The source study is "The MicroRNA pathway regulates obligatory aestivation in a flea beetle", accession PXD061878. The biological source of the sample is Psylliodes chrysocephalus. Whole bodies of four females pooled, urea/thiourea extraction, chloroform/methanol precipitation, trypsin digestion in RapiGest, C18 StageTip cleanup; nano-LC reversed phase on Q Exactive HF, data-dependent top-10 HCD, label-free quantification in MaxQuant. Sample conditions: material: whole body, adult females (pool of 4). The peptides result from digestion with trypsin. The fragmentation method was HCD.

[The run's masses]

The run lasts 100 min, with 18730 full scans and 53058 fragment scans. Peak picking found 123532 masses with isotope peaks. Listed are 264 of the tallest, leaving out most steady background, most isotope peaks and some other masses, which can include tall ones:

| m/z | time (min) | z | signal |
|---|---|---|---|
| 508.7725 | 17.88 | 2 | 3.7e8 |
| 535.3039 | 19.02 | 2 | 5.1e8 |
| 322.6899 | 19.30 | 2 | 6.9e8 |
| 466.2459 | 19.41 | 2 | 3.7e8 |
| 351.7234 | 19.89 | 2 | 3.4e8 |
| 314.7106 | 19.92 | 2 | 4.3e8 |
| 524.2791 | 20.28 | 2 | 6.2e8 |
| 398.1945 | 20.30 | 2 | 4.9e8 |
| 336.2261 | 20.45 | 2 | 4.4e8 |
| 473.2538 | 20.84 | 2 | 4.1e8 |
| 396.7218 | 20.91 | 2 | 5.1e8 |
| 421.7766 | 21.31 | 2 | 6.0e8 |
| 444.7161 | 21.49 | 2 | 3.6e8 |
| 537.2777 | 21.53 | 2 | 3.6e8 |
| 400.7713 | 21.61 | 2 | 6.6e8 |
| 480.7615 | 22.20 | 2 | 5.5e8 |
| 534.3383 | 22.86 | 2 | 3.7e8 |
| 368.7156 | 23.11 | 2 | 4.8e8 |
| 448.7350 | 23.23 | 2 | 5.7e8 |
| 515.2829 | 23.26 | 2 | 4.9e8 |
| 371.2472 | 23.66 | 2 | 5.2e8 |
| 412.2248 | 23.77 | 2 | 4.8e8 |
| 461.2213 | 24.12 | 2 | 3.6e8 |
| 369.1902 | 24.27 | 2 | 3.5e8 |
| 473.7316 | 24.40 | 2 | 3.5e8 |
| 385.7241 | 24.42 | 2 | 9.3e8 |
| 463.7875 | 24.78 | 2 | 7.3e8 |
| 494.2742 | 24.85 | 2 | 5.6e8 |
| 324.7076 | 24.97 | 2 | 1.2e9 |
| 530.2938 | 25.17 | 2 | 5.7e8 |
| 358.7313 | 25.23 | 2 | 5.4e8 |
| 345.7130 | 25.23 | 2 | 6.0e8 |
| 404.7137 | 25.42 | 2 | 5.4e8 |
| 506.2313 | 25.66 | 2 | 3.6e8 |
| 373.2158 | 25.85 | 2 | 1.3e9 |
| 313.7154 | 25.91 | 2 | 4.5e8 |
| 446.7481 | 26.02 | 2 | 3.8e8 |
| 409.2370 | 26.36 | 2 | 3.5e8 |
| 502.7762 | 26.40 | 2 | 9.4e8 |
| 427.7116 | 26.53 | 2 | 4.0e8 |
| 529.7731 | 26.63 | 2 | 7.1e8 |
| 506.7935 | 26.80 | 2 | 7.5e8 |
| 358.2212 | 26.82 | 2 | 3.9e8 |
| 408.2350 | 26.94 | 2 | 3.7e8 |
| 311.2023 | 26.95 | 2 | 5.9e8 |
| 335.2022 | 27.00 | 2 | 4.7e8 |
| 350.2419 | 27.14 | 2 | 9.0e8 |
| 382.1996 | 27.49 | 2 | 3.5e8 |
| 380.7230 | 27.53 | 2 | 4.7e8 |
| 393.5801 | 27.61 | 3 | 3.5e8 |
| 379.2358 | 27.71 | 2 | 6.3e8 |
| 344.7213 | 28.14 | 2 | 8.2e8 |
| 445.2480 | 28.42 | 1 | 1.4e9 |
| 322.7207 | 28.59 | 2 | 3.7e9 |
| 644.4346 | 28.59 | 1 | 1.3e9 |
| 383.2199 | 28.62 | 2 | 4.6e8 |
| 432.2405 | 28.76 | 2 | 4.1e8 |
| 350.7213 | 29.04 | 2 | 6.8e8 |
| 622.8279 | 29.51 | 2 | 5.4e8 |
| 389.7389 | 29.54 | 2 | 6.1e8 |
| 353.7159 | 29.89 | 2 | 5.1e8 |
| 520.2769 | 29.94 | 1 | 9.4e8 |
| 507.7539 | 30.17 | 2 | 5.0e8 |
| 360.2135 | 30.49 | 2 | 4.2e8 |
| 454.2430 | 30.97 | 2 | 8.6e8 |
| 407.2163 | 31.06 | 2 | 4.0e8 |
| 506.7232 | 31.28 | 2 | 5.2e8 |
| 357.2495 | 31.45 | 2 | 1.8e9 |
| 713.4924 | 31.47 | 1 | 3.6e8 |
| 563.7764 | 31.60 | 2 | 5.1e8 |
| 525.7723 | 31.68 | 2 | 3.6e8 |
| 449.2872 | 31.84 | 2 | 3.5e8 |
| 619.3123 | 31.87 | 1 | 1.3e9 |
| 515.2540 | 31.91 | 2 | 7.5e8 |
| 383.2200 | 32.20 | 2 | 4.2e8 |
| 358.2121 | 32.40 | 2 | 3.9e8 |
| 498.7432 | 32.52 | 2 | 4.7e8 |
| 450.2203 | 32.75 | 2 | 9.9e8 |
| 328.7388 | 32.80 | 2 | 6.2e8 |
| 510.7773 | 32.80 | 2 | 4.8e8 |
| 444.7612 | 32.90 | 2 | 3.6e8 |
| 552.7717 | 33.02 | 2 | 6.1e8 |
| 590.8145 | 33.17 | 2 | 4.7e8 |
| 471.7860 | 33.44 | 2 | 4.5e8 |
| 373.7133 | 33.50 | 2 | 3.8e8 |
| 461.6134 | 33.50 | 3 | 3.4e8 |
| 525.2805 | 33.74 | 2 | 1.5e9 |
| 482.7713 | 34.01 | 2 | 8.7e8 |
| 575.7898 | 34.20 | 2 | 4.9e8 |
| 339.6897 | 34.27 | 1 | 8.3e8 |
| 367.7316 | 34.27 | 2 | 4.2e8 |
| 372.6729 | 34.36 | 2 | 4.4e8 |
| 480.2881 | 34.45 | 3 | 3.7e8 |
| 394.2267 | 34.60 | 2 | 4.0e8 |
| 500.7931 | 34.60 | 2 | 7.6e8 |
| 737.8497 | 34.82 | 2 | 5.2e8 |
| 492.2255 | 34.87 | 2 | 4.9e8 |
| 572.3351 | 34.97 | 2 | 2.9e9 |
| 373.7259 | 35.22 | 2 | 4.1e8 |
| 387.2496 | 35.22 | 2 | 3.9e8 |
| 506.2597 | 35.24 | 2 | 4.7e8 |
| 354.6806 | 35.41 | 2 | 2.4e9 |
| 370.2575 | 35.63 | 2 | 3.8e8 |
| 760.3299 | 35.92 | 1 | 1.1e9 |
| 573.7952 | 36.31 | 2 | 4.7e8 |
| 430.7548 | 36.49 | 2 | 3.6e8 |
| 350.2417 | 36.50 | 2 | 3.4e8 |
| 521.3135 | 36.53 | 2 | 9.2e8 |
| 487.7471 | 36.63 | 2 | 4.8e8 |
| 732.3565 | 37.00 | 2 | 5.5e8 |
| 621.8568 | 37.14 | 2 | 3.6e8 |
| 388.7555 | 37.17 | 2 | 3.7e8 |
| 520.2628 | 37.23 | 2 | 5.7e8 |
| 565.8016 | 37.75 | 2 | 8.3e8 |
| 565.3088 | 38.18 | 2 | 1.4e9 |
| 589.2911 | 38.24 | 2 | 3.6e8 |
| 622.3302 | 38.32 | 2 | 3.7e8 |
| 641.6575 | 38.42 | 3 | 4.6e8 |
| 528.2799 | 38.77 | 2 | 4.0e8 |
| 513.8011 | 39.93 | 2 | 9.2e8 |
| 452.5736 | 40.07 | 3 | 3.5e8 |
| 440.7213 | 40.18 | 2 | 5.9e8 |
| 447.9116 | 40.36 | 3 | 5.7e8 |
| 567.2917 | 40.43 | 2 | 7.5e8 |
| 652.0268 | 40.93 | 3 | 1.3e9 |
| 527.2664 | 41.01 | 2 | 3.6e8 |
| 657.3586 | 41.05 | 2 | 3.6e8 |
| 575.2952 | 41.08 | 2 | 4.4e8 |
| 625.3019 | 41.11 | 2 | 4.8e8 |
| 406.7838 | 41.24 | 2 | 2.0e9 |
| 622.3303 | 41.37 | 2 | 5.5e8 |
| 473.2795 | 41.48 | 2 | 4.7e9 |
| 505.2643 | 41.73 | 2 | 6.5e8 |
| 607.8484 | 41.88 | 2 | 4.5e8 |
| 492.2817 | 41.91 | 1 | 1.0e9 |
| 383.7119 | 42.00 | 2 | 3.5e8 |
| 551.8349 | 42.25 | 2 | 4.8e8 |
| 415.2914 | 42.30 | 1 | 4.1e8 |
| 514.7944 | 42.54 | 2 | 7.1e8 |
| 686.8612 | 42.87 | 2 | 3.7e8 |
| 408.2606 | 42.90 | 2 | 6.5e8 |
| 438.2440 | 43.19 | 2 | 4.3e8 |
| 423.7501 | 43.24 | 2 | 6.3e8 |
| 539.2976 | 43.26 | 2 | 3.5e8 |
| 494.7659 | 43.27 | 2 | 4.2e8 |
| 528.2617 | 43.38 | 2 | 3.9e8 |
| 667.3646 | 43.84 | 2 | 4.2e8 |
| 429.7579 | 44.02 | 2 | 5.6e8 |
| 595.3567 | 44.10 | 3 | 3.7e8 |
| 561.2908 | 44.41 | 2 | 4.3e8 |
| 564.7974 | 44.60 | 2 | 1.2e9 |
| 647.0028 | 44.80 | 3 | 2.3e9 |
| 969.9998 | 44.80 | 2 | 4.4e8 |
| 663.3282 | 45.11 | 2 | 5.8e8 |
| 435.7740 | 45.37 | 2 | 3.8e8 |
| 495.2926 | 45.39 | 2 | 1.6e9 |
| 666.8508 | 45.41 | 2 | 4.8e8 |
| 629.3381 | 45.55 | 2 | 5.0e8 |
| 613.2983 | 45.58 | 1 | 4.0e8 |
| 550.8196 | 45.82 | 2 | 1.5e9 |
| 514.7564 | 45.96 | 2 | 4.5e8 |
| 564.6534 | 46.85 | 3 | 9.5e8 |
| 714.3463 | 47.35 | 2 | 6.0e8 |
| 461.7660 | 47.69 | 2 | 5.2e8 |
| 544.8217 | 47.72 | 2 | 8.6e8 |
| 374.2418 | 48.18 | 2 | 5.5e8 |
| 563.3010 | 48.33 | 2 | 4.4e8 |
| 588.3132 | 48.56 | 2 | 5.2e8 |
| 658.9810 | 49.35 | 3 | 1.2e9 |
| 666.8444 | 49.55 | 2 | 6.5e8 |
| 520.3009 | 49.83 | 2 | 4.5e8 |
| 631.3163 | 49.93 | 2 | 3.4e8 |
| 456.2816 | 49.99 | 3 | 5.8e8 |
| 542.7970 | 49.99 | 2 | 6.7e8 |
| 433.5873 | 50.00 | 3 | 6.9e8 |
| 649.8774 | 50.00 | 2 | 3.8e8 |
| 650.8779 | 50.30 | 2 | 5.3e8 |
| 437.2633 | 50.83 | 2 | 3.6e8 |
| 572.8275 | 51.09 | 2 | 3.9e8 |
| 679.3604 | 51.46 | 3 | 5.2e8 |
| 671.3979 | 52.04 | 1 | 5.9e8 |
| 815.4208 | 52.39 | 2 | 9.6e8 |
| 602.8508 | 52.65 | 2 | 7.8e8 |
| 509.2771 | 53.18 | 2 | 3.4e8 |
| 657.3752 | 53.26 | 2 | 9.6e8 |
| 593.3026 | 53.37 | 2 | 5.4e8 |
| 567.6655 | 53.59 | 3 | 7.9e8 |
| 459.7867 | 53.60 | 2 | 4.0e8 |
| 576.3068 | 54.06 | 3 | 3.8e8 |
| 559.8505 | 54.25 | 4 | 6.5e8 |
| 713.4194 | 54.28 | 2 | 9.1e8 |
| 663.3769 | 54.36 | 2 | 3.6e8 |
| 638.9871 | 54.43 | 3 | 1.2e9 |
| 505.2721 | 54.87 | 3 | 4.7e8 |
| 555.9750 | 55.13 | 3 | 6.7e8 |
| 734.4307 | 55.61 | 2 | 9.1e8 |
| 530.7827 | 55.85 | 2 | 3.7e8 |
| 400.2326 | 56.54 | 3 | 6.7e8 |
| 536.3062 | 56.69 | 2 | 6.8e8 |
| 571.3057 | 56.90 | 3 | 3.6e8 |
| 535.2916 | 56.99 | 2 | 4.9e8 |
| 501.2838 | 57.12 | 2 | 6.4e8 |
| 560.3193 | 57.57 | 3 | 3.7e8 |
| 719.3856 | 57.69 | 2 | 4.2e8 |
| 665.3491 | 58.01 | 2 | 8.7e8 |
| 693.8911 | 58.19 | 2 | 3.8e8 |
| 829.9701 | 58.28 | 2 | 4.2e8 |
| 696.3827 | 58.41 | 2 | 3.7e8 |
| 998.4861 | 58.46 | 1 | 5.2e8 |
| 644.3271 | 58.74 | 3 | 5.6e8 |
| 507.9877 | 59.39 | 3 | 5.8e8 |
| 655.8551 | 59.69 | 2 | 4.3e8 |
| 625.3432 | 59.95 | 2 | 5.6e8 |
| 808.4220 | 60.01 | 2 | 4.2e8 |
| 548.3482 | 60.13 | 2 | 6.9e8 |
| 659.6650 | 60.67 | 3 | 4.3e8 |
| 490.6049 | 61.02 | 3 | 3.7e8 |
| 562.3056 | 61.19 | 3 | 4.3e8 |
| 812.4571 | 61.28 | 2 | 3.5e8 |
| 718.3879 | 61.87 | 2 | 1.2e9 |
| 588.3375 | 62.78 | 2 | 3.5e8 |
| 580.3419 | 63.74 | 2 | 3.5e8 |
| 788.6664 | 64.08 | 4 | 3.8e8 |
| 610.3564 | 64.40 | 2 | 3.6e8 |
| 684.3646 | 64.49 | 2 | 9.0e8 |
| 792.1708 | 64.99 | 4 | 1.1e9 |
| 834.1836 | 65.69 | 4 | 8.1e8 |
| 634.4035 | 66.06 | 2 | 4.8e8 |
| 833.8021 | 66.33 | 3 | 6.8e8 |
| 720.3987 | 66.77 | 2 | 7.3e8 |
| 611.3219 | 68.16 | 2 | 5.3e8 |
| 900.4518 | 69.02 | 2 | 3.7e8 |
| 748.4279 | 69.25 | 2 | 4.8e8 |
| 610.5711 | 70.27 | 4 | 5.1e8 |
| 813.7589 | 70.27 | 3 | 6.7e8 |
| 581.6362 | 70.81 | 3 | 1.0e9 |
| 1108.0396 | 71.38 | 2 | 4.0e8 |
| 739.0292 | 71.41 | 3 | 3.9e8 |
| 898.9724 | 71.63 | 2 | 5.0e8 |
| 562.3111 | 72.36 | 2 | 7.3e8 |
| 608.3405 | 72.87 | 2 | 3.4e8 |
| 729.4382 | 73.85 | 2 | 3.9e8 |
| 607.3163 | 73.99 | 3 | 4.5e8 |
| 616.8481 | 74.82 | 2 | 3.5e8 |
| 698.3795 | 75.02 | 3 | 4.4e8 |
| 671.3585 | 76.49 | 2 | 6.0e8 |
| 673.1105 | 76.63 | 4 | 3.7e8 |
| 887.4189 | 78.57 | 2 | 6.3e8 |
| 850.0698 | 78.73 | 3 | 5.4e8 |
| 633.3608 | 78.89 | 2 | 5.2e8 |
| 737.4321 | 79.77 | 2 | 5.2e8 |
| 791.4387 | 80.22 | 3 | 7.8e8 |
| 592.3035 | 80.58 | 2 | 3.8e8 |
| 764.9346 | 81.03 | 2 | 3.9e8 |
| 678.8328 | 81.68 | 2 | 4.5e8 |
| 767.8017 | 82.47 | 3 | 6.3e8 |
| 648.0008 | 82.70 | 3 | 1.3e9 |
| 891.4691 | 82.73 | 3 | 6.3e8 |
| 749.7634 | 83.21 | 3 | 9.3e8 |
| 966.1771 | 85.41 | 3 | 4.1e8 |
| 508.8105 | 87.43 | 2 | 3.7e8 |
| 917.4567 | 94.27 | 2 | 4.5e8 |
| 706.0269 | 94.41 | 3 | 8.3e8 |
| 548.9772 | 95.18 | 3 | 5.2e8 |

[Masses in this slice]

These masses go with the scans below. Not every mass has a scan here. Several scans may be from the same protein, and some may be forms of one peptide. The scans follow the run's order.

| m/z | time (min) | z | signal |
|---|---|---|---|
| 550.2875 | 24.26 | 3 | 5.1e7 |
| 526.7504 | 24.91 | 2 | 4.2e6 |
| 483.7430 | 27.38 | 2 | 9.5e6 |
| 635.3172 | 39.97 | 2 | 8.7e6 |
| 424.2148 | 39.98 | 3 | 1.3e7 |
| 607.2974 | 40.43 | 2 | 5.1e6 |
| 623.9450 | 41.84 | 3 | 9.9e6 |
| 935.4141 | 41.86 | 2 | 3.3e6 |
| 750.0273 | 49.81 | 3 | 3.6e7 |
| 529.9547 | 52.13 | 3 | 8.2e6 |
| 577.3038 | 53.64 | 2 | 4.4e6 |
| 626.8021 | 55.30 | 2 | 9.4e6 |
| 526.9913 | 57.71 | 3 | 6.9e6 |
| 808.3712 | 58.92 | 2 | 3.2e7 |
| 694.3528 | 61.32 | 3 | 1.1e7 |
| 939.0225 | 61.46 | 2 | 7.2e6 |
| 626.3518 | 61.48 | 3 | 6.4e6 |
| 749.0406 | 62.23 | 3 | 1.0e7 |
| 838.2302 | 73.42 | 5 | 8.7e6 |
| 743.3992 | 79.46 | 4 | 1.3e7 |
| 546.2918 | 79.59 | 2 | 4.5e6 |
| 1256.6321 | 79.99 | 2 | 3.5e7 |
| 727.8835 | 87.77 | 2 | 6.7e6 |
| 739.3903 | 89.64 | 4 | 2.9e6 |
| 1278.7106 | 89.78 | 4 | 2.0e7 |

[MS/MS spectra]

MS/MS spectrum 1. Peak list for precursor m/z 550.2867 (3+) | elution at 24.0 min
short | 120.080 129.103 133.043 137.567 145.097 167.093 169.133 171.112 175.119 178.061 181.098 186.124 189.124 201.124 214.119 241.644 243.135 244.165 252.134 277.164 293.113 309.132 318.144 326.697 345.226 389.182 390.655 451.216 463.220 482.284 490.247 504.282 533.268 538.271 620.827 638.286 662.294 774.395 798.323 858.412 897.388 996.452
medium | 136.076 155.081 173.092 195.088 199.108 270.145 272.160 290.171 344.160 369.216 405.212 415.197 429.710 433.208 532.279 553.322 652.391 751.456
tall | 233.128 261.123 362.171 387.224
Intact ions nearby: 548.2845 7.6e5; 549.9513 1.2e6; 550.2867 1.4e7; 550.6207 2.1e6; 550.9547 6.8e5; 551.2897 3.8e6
Call: GHNVETC(cam)VVVAHLGR via the M+1 peak
Probability: 0.99
Peak labels: 133.043: imm(C(cam)), 167.093: a2, 175.119: y1, 195.088: b2, 233.128: y4-NH3++, 241.644: y4++, 277.164: y5++, 309.132: b3, 326.697: y6++, 345.226: y3, 390.655: b7-H2O++, 482.284: y4, 553.322: y5, 620.827: y11++, 638.286: b6, 652.391: y6, 751.456: y7, 798.323: b7, 897.388: b8, 996.452: b9

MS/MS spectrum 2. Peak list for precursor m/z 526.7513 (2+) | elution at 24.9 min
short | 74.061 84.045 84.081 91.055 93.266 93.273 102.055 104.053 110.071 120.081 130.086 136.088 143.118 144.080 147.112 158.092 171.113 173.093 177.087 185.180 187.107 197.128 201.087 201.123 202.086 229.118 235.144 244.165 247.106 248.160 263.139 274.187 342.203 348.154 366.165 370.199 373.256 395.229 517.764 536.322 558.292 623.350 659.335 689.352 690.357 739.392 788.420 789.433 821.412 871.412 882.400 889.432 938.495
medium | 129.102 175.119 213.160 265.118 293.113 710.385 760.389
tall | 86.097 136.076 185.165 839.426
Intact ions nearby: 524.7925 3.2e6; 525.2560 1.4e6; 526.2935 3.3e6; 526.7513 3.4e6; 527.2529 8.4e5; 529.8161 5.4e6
Call: YETTYFTK
Probability: 0.99
Peak labels: 74.061: imm(T), 84.045: imm(E-H2O), 84.081: imm(K-NH3), 102.055: imm(E), 120.081: imm(F), 129.102: y1-H2O, 130.086: y1-NH3, 136.076: imm(Y), 147.112: y1, 248.160: y2, 265.118: a2, 293.113: b2, 366.165: a3, 395.229: y3, 558.292: y4, 659.335: y5, 760.389: y6, 871.412: y7-H2O, 889.432: y7
Probably mixed in: LVESSYVVR (2+), giving 175.119: y1, 213.160: b2, 274.187: y2, 342.203: b3, 373.256: y3, 536.322: y4, 623.350: y5, 710.385: y6, 839.426: y7, 938.495: y8

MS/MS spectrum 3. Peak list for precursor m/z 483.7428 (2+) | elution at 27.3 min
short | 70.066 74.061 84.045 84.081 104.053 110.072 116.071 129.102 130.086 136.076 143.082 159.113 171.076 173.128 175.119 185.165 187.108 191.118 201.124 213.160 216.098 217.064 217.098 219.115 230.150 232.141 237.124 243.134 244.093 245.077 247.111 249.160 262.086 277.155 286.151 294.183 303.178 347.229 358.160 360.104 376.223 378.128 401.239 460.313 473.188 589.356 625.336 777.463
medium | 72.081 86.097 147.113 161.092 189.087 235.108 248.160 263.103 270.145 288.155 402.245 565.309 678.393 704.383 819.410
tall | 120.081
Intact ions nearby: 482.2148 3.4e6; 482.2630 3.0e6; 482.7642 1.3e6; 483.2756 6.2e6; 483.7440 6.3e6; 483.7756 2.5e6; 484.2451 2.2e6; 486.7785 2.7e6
Call: FDDELVTK
Probability: 0.99
Peak labels: 72.081: imm(V), 74.061: imm(T), 84.045: imm(E-H2O), 84.081: imm(K-NH3), 86.097: imm(L/I), 120.081: imm(F), 129.102: y1-H2O, 130.086: y1-NH3, 147.113: y1, 173.128: internal VT-CO, 185.165: internal LV-CO, 201.124: internal VT, 213.160: internal LV, 230.150: y2-H2O, 235.108: a2, 243.134: internal EL, 245.077: internal DE, 248.160: y2, 263.103: b2, 347.229: y3, 358.160: internal DEL, 360.104: internal DDE, 378.128: b3, 460.313: y4, 473.188: internal DDEL, 589.356: y5, 704.383: y6, 819.410: y7

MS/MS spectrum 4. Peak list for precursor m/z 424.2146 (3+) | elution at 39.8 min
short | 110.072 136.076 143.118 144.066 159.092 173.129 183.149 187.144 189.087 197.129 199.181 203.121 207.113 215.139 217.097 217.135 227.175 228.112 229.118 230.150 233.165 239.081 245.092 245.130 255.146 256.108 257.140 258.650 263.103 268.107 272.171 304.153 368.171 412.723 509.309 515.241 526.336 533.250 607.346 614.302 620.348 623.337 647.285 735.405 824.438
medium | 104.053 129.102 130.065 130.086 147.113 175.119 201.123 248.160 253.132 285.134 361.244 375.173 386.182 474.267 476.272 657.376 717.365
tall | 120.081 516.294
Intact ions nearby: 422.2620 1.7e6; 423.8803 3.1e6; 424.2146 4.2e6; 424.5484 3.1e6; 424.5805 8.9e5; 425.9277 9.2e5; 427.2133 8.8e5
Call: FHTFNFDITK via the M+1 peak
Probability: 0.99
Peak labels: 110.072: imm(H), 120.081: imm(F), 129.102: y1-H2O, 130.086: y1-NH3, 147.113: y1, 187.144: internal IT-CO, 197.129: internal IT-H2O, 201.123: internal DI-CO, 215.139: internal IT, 229.118: internal DI, 230.150: y2-H2O, 248.160: y2, 257.140: a2, 263.103: internal FD, 285.134: b2, 361.244: y3, 368.171: b3-H2O, 386.182: b3, 476.272: y4, 515.241: b4-H2O, 533.250: b4, 623.337: y5

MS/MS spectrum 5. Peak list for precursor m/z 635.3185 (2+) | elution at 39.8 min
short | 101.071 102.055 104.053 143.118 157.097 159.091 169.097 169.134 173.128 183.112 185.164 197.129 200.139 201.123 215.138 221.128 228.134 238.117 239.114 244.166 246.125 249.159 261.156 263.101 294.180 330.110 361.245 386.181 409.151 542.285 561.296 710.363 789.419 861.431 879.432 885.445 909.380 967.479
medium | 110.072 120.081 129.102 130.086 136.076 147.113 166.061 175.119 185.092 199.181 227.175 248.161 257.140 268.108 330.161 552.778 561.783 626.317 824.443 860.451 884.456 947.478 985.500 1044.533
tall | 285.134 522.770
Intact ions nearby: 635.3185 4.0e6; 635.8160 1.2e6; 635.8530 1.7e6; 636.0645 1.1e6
Call: FHTFNFDITK
Probability: 0.99
Peak labels: 110.072: imm(H), 120.081: imm(F), 129.102: y1-H2O, 130.086: y1-NH3, 147.113: y1, 248.161: y2, 257.140: a2, 285.134: b2, 361.245: y3, 386.181: b3, 552.778: y9-H2O++, 561.783: y9++, 626.317: precursor-H2O++, 884.456: y7, 909.380: b7, 967.479: y8-H2O, 985.500: y8

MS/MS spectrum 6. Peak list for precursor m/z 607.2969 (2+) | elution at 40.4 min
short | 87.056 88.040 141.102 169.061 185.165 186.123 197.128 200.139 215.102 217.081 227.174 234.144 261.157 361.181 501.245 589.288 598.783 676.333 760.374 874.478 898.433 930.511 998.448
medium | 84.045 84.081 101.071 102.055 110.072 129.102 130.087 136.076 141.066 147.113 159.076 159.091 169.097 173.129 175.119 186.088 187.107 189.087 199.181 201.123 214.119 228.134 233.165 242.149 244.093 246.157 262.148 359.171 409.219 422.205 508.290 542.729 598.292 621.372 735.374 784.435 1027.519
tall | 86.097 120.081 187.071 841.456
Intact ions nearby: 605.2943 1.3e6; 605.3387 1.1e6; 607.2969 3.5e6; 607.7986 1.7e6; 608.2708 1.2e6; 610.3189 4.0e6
Call: GEGEGYLVFSR
Probability: 0.99
Peak labels: 84.045: imm(E-H2O), 86.097: imm(L/I), 102.055: imm(E), 120.081: imm(F), 136.076: imm(Y), 159.076: a2, 169.061: b2-H2O, 175.119: y1, 187.071: b2, 244.093: b3, 262.148: y2, 409.219: y3, 508.290: y4, 598.292: precursor-H2O++, 598.783: precursor-NH3++, 621.372: y5, 784.435: y6, 841.456: y7, 1027.519: y9

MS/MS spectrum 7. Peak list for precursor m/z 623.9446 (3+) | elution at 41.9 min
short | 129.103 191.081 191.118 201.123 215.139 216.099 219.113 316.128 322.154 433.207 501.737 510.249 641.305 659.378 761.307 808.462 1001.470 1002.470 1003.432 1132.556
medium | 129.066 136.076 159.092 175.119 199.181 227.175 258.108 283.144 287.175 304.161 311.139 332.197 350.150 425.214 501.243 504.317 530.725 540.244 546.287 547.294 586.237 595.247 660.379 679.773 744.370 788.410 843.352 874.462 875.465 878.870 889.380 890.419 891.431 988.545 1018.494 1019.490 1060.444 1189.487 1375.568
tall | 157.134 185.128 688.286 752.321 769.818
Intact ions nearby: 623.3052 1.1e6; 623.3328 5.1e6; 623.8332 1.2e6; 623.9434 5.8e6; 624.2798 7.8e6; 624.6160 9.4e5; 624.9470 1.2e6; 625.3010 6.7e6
Call: IAFYWEGNHPDDYSR
Probability: 0.99
Peak labels: 136.076: imm(Y), 157.134: a2, 159.092: imm(W), 175.119: y1, 185.128: b2, 191.118: internal AF-CO, 219.113: internal AF, 283.144: internal FY-CO, 311.139: internal FY, 316.128: internal WE, 322.154: internal YW-CO, 332.197: b3, 350.150: internal YW, 425.214: y3, 530.725: y9++, 540.244: y4, 586.237: y10-H2O++, 595.247: y10++, 679.773: y11-NH3++, 688.286: y11++, 752.321: y6, 761.307: y12-NH3++, 769.818: y12++, 843.352: y13++, 878.870: y14++, 889.380: y7, 1003.432: y8, 1060.444: y9, 1189.487: y10, 1375.568: y11

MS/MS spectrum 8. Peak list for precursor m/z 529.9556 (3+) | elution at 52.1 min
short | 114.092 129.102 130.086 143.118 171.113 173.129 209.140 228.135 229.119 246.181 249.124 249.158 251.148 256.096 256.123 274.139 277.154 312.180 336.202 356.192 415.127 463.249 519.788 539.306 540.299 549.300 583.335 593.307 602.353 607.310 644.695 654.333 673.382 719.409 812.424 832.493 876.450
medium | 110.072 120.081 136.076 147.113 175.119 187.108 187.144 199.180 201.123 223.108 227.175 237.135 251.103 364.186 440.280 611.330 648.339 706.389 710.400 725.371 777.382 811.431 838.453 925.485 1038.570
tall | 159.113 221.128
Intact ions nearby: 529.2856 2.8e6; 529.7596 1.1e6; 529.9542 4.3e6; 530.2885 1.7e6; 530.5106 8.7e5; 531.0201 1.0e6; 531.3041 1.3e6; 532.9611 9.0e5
Call: SVSYIISLADNIHR
Probability: 0.99
Peak labels: 110.072: imm(H), 136.076: imm(Y), 159.113: a2, 175.119: y1, 187.108: b2, 274.139: b3, 312.180: y2, 364.186: internal SYI, 463.249: y8++, 519.788: y9++, 539.306: y4, 654.333: y5, 725.371: y6, 838.453: y7, 925.485: y8, 1038.570: y9
Probably mixed in: HVVFGAVVEGMDVVK (3+), giving 147.113: y1, 237.135: b2, 246.181: y2, 336.202: b3, 611.330: b6, 648.339: y6, 710.400: b7, 777.382: y7, 876.450: y8

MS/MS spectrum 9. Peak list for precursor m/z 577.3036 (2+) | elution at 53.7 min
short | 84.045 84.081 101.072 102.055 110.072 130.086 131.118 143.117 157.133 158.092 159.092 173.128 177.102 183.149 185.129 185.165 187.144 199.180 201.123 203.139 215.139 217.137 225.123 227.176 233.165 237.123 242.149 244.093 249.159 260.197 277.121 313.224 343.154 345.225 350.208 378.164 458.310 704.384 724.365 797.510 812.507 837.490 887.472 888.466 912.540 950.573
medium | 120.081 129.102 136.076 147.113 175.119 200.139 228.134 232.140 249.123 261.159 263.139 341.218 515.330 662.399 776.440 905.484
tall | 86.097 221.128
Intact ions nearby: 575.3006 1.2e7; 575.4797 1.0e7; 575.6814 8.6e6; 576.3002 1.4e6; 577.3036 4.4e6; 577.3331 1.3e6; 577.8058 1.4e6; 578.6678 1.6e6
Call: TFENFGLLGR
Probability: 0.99
Peak labels: 84.045: imm(E-H2O), 86.097: imm(L/I), 102.055: imm(E), 120.081: imm(F), 158.092: y1-NH3, 175.119: y1, 199.180: internal LL-CO, 221.128: a2, 227.176: internal LL, 232.140: y2, 244.093: internal EN, 249.123: b2, 341.218: internal GLLG, 345.225: y3, 378.164: b3, 458.310: y4, 515.330: y5, 662.399: y6, 776.440: y7, 887.472: y8-H2O, 888.466: y8-NH3, 905.484: y8

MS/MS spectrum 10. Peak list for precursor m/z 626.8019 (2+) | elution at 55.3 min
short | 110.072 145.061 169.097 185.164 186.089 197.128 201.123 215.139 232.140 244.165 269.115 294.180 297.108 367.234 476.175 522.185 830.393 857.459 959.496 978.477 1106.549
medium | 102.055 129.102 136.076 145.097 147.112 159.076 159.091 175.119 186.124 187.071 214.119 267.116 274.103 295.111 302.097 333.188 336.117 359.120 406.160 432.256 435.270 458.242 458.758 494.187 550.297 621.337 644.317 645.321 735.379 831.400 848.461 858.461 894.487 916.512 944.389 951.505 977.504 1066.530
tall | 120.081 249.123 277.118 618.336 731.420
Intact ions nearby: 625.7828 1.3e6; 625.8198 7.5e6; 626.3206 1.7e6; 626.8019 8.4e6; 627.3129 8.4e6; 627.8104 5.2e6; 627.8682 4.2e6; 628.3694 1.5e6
Call: DADGYLWVTGR
Probability: 0.99
Peak labels: 136.076: imm(Y), 159.076: a2, 159.091: imm(W), 175.119: y1, 187.071: b2, 232.140: y2, 274.103: a3, 302.097: b3, 333.188: y3, 336.117: internal DGY, 359.120: b4, 432.256: y4, 494.187: a5, 522.185: b5, 618.336: y5, 731.420: y6, 894.487: y7, 951.505: y8, 1066.530: y9
Probably mixed in: FEELNADLFR (2+), giving 277.118: b2, 406.160: b3, 435.270: y3, 550.297: y4, 621.337: y5, 735.379: y6, 848.461: y7, 977.504: y8, 1106.549: y9

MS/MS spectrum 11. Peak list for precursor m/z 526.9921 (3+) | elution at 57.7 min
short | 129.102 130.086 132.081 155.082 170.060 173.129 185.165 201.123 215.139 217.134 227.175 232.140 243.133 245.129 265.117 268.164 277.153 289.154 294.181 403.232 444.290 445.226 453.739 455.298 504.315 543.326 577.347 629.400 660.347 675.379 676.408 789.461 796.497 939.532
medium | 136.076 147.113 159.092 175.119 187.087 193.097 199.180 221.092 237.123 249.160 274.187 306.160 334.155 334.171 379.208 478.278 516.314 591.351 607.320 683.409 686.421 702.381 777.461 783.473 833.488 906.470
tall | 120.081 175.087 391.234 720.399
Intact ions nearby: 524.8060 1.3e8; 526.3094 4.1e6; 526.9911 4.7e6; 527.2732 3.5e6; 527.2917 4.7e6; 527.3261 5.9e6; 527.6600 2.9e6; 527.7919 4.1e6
Call: unknown
Seems to contain ions of: GYILEVFGR (2+), giving 175.119: y1, 221.092: b2, 232.140: y2, 379.208: y3, 478.278: y4, 607.320: y5, 720.399: y6, 833.488: y7

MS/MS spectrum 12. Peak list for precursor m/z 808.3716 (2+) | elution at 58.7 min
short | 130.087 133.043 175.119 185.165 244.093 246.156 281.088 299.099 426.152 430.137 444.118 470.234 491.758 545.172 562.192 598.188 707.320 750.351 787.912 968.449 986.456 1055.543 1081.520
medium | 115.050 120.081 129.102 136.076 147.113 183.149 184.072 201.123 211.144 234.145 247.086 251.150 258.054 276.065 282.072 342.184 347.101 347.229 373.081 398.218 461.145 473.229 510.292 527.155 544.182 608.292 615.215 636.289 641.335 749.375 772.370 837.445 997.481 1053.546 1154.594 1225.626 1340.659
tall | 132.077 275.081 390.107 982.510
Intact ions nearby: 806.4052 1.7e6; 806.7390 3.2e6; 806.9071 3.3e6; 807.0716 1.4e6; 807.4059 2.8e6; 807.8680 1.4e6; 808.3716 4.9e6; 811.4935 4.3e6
Call: unknown

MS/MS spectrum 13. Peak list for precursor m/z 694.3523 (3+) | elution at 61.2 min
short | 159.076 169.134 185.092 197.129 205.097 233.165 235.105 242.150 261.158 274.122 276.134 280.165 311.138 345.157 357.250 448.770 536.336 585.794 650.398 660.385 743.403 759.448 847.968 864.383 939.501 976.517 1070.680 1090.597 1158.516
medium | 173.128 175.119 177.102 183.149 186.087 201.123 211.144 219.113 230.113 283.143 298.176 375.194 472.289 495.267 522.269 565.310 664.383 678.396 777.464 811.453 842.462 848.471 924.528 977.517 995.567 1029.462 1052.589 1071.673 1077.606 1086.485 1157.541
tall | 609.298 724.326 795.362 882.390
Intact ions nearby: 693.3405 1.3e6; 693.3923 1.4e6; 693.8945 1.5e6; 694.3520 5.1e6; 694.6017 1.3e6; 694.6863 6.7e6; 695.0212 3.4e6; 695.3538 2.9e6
Call: IGAVHSLVFAGFSADSFAER
Probability: 0.99
Peak labels: 159.076: internal SA, 173.128: internal SL-CO, 175.119: y1, 177.102: internal GF-CO, 201.123: internal SL, 205.097: internal GF, 219.113: internal FA, 242.150: b3, 276.134: internal FAG, 522.269: y4, 565.310: b6, 609.298: y5, 650.398: a7, 660.385: b7-H2O, 678.396: b7, 724.326: y6, 759.448: b8-H2O, 777.464: b8, 795.362: y7, 864.383: y8-H2O, 882.390: y8, 924.528: b9, 995.567: b10, 1029.462: y9, 1052.589: b11, 1086.485: y10

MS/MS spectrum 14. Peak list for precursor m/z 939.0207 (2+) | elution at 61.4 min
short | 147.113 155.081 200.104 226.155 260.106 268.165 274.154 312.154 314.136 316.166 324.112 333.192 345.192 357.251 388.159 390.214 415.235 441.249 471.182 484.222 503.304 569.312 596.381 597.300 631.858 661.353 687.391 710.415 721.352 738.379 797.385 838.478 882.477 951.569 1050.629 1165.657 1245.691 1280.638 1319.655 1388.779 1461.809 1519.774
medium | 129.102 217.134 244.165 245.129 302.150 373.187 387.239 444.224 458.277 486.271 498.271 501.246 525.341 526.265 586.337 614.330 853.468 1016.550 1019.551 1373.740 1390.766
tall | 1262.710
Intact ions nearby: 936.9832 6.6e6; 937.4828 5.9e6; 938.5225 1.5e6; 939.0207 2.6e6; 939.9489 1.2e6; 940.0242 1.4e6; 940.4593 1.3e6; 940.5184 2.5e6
Call: IGPFAQPDVIQNAPALPK via the M+1 peak
Probability: 0.99
Peak labels: 129.102: y1-H2O, 147.113: y1, 155.081: internal GP, 200.104: internal AQ, 217.134: internal PF-CO, 226.155: y2-H2O, 244.165: y2, 245.129: internal PF, 268.165: b3, 302.150: internal GPF, 312.154: internal PDV, 316.166: internal PFA, 357.251: y3, 373.187: internal GPFA, 387.239: a4, 415.235: b4, 444.224: internal PFAQ, 458.277: a5, 486.271: b5, 525.341: y5, 586.337: a6, 596.381: y6, 597.300: b6-NH3, 614.330: b6, 631.858: y12++, 710.415: y7, 838.478: y8, 853.468: y16++, 951.569: y9, 1050.629: y10, 1165.657: y11, 1245.691: y12-NH3, 1262.710: y12, 1373.740: y13-NH3, 1390.766: y13, 1461.809: y14

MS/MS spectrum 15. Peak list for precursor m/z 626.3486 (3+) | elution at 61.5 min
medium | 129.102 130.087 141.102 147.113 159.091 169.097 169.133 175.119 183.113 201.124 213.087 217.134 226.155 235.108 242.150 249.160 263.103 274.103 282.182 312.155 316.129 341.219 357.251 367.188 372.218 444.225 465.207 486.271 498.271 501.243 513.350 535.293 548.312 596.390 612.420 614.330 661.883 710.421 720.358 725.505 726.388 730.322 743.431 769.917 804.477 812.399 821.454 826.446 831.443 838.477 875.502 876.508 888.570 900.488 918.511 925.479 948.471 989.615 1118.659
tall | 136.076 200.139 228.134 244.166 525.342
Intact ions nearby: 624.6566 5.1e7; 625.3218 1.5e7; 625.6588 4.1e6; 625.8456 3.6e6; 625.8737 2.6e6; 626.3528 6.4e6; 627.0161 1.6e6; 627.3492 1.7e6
Call: IGPFAQPDVIQNAPALPK via the M+1 peak
Probability: 0.99
Peak labels: 129.102: y1-H2O, 130.087: y1-NH3, 147.113: y1, 226.155: y2-H2O, 244.166: y2, 282.182: internal PAL, 312.155: internal PDV, 341.219: internal VIQ, 357.251: y3, 444.225: internal PFAQ, 486.271: b5, 525.342: y5, 614.330: b6, 710.421: y7, 821.454: y8-NH3, 838.477: y8, 925.479: b9

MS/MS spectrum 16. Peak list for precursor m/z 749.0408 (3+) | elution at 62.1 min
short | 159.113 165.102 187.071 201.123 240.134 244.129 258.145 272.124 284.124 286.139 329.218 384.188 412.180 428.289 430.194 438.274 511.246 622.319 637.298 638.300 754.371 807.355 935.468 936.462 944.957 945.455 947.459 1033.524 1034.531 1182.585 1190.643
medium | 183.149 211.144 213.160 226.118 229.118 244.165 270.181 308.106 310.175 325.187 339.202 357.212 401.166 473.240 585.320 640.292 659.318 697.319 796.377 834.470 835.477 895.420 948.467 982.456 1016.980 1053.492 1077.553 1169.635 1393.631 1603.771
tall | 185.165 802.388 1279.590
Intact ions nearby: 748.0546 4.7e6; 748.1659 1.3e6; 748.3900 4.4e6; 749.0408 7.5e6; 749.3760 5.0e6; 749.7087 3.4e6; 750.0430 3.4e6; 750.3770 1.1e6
Call: VLGSVGEPINPEAWHWYYK
Probability: 0.99
Peak labels: 183.149: internal PI-CO, 185.165: a2, 187.071: internal GE, 211.144: internal PI, 213.160: b2, 226.118: internal GSV-H2O, 240.134: internal LGS-H2O, 244.129: internal GSV, 258.145: internal LGS, 270.181: b3, 284.124: internal GEP, 286.139: internal VGE, 310.175: y2, 325.187: internal PIN, 329.218: a4, 339.202: b4-H2O, 357.212: b4, 412.180: internal NPEA, 438.274: b5-H2O, 473.240: y3, 622.319: internal PINPEA, 640.292: y9++, 659.318: y4, 697.319: y10++, 796.377: y5, 802.388: y12++, 807.355: internal PEAWHW, 834.470: b9-H2O, 895.420: y14++, 944.957: y15++, 945.455: y15++ iso1, 982.456: y6, 1016.980: y17++, 1053.492: y7, 1279.590: y9, 1393.631: y10, 1603.771: y12

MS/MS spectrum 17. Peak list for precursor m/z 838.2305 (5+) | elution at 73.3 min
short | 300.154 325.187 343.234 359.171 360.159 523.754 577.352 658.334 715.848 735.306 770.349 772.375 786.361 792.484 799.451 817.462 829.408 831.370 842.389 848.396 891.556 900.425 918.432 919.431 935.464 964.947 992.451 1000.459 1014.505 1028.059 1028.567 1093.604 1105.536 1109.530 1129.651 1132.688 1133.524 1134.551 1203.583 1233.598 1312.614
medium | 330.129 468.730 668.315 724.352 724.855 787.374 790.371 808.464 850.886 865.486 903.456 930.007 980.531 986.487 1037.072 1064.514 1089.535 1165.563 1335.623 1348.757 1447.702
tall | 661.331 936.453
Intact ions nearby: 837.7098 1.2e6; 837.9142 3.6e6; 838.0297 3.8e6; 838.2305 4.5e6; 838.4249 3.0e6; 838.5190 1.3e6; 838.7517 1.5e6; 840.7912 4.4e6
Call: VDDMLNVSGHLMSTAEVEAILTENPAVSEAAVVSKPHPVK via the M+2 peak
Probability: 0.90
Peak labels: 300.154: internal AEV, 330.129: b3, 343.234: y3, 360.159: internal DML, 577.352: y5, 770.349: b7-NH3, 786.361: b15++, 787.374: b7, 792.484: y7, 799.451: y16-H2O++, 808.464: y16++, 850.886: b16++, 865.486: y17++, 891.556: y8, 900.425: b17++, 930.007: y18++, 964.947: b18++, 980.531: y19++, 1000.459: b19++, 1028.059: y20-H2O++, 1028.567: y20-NH3++, 1037.072: y20++, 1093.604: y21++, 1132.688: y11, 1203.583: b35+++, 1312.614: b12, 1348.757: y13

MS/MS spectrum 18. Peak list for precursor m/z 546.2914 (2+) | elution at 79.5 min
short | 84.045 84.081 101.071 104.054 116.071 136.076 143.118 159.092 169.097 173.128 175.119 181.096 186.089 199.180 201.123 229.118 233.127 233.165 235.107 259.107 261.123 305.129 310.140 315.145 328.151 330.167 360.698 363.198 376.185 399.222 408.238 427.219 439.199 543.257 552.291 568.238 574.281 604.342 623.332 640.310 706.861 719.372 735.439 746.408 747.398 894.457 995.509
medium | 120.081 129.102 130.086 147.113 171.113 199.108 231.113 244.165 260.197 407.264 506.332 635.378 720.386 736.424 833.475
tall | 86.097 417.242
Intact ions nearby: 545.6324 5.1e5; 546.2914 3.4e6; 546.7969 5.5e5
Call: (pyro)-QFPTEVFLK
Probability: 0.99
Peak labels: 84.045: a1, 84.081: imm(K-NH3), 86.097: imm(L/I), 101.071: imm(Q), 120.081: imm(F), 129.102: y1-H2O, 130.086: y1-NH3, 147.113: y1, 171.113: internal PT-CO, 181.096: internal PT-H2O, 199.108: internal PT, 201.123: internal EV-CO, 229.118: internal EV, 231.113: a2, 259.107: b2, 260.197: y2, 310.140: internal PTE-H2O, 328.151: internal PTE, 330.167: internal TEV, 376.185: internal EVF, 407.264: y3, 408.238: y7-H2O++, 417.242: y7++, 427.219: internal PTEV, 439.199: b4-H2O, 506.332: y4, 568.238: b5-H2O, 635.378: y5, 736.424: y6, 833.475: y7

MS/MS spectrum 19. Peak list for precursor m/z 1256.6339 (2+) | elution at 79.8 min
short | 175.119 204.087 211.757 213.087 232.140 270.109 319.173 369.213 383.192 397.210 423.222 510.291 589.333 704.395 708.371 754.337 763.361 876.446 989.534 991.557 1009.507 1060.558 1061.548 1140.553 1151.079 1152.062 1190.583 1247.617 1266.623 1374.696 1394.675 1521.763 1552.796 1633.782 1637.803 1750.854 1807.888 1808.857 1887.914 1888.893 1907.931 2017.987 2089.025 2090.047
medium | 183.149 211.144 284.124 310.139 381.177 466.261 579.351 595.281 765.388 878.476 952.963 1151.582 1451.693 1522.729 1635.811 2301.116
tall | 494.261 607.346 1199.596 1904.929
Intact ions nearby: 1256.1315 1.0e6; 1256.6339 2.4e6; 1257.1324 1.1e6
Call: LPPDALPGDLAGQDC(cam)ILGLEFSGR via the M+1 peak
Probability: 0.90
Peak labels: 175.119: y1, 183.149: a2, 211.144: b2, 213.087: internal PD, 232.140: y2, 270.109: internal PGD, 284.124: internal PDA, 310.139: internal PPD, 319.173: y3, 381.177: internal PPDA, 383.192: internal LPGD, 397.210: internal PDAL, 423.222: b4, 494.261: b5, 579.351: a6, 589.333: b6-H2O, 595.281: y5, 607.346: b6, 704.395: b7, 708.371: y6, 765.388: y7, 876.446: b9, 878.476: y8, 952.963: y18++, 989.534: b10, 991.557: y9, 1009.507: y19++, 1060.558: b11, 1151.079: y22++, 1151.582: y10, 1190.583: y23-H2O++, 1199.596: y23++, 1247.617: precursor-NH3++, 1266.623: y11, 1394.675: y12, 1451.693: y13, 1522.729: y14, 1633.782: b16, 1635.811: y15, 1750.854: y16, 1807.888: y17, 1887.914: y18-NH3, 1904.929: y18, 2017.987: y19, 2089.025: y20, 2301.116: y22

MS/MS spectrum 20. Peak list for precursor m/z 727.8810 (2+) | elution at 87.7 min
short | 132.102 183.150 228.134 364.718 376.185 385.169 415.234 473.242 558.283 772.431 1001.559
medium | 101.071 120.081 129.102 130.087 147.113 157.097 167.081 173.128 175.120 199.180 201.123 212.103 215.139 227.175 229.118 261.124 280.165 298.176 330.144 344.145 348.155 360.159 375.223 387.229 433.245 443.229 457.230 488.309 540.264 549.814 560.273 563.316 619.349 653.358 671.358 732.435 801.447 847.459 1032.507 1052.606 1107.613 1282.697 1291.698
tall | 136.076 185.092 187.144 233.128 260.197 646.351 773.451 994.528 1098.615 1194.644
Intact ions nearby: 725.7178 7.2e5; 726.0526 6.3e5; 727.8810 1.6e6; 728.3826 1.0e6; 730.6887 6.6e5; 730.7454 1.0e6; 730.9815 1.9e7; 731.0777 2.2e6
Call: YPSIFDLMLDLK
Probability: 0.99
Peak labels: 120.081: imm(F), 129.102: y1-H2O, 130.087: y1-NH3, 136.076: imm(Y), 147.113: y1, 157.097: internal PS-CO, 167.081: internal PS-H2O, 173.128: internal SI-CO, 185.092: internal PS, 201.123: internal SI, 229.118: internal DL, 233.128: a2, 260.197: y2, 261.124: b2, 280.165: internal PSI-H2O, 298.176: internal PSI, 330.144: b3-H2O, 348.155: b3, 360.159: internal DLM, 375.223: y3, 376.185: internal IFD, 443.229: b4-H2O, 473.242: internal DLML, 488.309: y4, 560.273: internal PSIFD, 619.349: y5, 646.351: y11++, 732.435: y6, 847.459: y7, 994.528: y8, 1107.613: y9, 1194.644: y10, 1291.698: y11

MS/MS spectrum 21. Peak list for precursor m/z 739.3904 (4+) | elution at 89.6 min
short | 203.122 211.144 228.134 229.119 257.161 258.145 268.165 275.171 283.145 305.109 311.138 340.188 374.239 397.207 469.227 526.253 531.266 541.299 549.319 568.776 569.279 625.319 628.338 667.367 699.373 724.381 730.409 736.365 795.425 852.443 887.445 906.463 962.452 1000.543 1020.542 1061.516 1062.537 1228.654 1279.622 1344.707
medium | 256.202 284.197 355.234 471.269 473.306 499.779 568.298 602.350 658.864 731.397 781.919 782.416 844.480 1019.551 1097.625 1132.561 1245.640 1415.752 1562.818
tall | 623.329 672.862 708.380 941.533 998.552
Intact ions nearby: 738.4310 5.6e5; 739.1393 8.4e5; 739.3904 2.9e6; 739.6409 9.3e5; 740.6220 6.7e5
Call: no peptide assigned

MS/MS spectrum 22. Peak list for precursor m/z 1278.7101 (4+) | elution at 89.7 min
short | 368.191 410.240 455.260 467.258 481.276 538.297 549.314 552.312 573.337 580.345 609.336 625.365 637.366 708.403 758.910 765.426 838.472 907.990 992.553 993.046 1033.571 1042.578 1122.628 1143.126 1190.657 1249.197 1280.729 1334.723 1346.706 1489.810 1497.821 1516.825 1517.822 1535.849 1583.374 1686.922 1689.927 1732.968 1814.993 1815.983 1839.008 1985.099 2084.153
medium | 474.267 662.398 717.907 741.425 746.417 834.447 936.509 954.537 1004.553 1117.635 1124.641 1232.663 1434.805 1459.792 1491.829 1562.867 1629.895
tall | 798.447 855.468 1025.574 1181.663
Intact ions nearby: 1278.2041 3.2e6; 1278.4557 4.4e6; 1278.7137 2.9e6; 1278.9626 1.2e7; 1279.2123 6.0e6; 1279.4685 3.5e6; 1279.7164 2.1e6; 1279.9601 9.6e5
Call: unknown

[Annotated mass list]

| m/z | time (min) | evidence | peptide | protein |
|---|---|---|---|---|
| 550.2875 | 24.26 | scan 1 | GHNVETC(cam)VVVAHLGR via the M+1 peak | Acetyl-coenzyme A synthetase (A0A9P0D102) |
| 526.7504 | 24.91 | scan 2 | YETTYFTK | Acetyl-coenzyme A synthetase (A0A9P0D102) |
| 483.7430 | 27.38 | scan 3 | FDDELVTK | Acetyl-coenzyme A synthetase (A0A9P0D102) |
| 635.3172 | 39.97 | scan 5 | FHTFNFDITK | Acetyl-coenzyme A synthetase (A0A9P0D102) |
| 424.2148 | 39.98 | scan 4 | FHTFNFDITK via the M+1 peak | Acetyl-coenzyme A synthetase (A0A9P0D102) |
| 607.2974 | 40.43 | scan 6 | GEGEGYLVFSR | Acetyl-coenzyme A synthetase (A0A9P0D102) |
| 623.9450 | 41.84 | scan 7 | IAFYWEGNHPDDYSR | Acetyl-coenzyme A synthetase (A0A9P0D102) |
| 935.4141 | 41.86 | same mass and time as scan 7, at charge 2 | IAFYWEGNHPDDYSR | Acetyl-coenzyme A synthetase (A0A9P0D102) |
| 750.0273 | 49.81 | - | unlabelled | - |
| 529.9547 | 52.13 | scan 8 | SVSYIISLADNIHR | Histone deacetylase domain-containing protein (A0A9P0CH54) |
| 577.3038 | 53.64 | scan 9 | TFENFGLLGR | Histone deacetylase domain-containing protein (A0A9P0CH54) |
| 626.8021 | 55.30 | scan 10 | DADGYLWVTGR | Acetyl-coenzyme A synthetase (A0A9P0D102) |
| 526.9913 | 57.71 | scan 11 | unlabelled | - |
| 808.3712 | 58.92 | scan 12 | unlabelled | - |
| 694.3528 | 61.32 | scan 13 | IGAVHSLVFAGFSADSFAER | Acetyl-coenzyme A synthetase (A0A9P0D102) |
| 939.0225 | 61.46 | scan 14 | IGPFAQPDVIQNAPALPK via the M+1 peak | Acetyl-coenzyme A synthetase (A0A9P0D102) |
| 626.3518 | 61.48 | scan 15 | IGPFAQPDVIQNAPALPK via the M+1 peak | Acetyl-coenzyme A synthetase (A0A9P0D102) |
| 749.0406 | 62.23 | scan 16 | VLGSVGEPINPEAWHWYYK | Acetyl-coenzyme A synthetase (A0A9P0D102) |
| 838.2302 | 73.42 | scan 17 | VDDMLNVSGHLMSTAEVEAILTENPAVSEAAVVSKPHPVK via the M+2 peak | Acetyl-coenzyme A synthetase (A0A9P0D102) |
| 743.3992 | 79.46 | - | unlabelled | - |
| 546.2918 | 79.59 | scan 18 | (pyro)-QFPTEVFLK | Histone deacetylase domain-containing protein (A0A9P0CH54) |
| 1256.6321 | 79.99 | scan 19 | LPPDALPGDLAGQDC(cam)ILGLEFSGR via the M+1 peak | Fatty acid synthase (A0A9P0DBQ1) |
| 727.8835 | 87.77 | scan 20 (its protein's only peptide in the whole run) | YPSIFDLMLDLK | Arginine-hydroxylase NDUFAF5, mitochondrial (A0A9P0GI34) (rests on one peptide) |
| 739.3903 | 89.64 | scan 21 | unlabelled | - |
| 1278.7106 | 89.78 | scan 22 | unlabelled | - |

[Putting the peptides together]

- Scans 1, 2, 3, 4, 5, 6, 7, 10, 13, 14, 15, 16 and 17: 11 peptides of Acetyl-coenzyme A synthetase (PSYICH_LOCUS9216, A0A9P0D102). These scans cover residues 59-68, 100-114, 162-181, 220-234, 388-395, 403-421, 479-489, 505-512, 526-576 and 608-625 of its 669 residues.
- Scans 8, 9 and 18: 3 peptides of Histone deacetylase domain-containing protein (PSYICH_LOCUS4356, A0A9P0CH54). These scans cover residues 116-124, 532-541 and 594-607 of its 899 residues.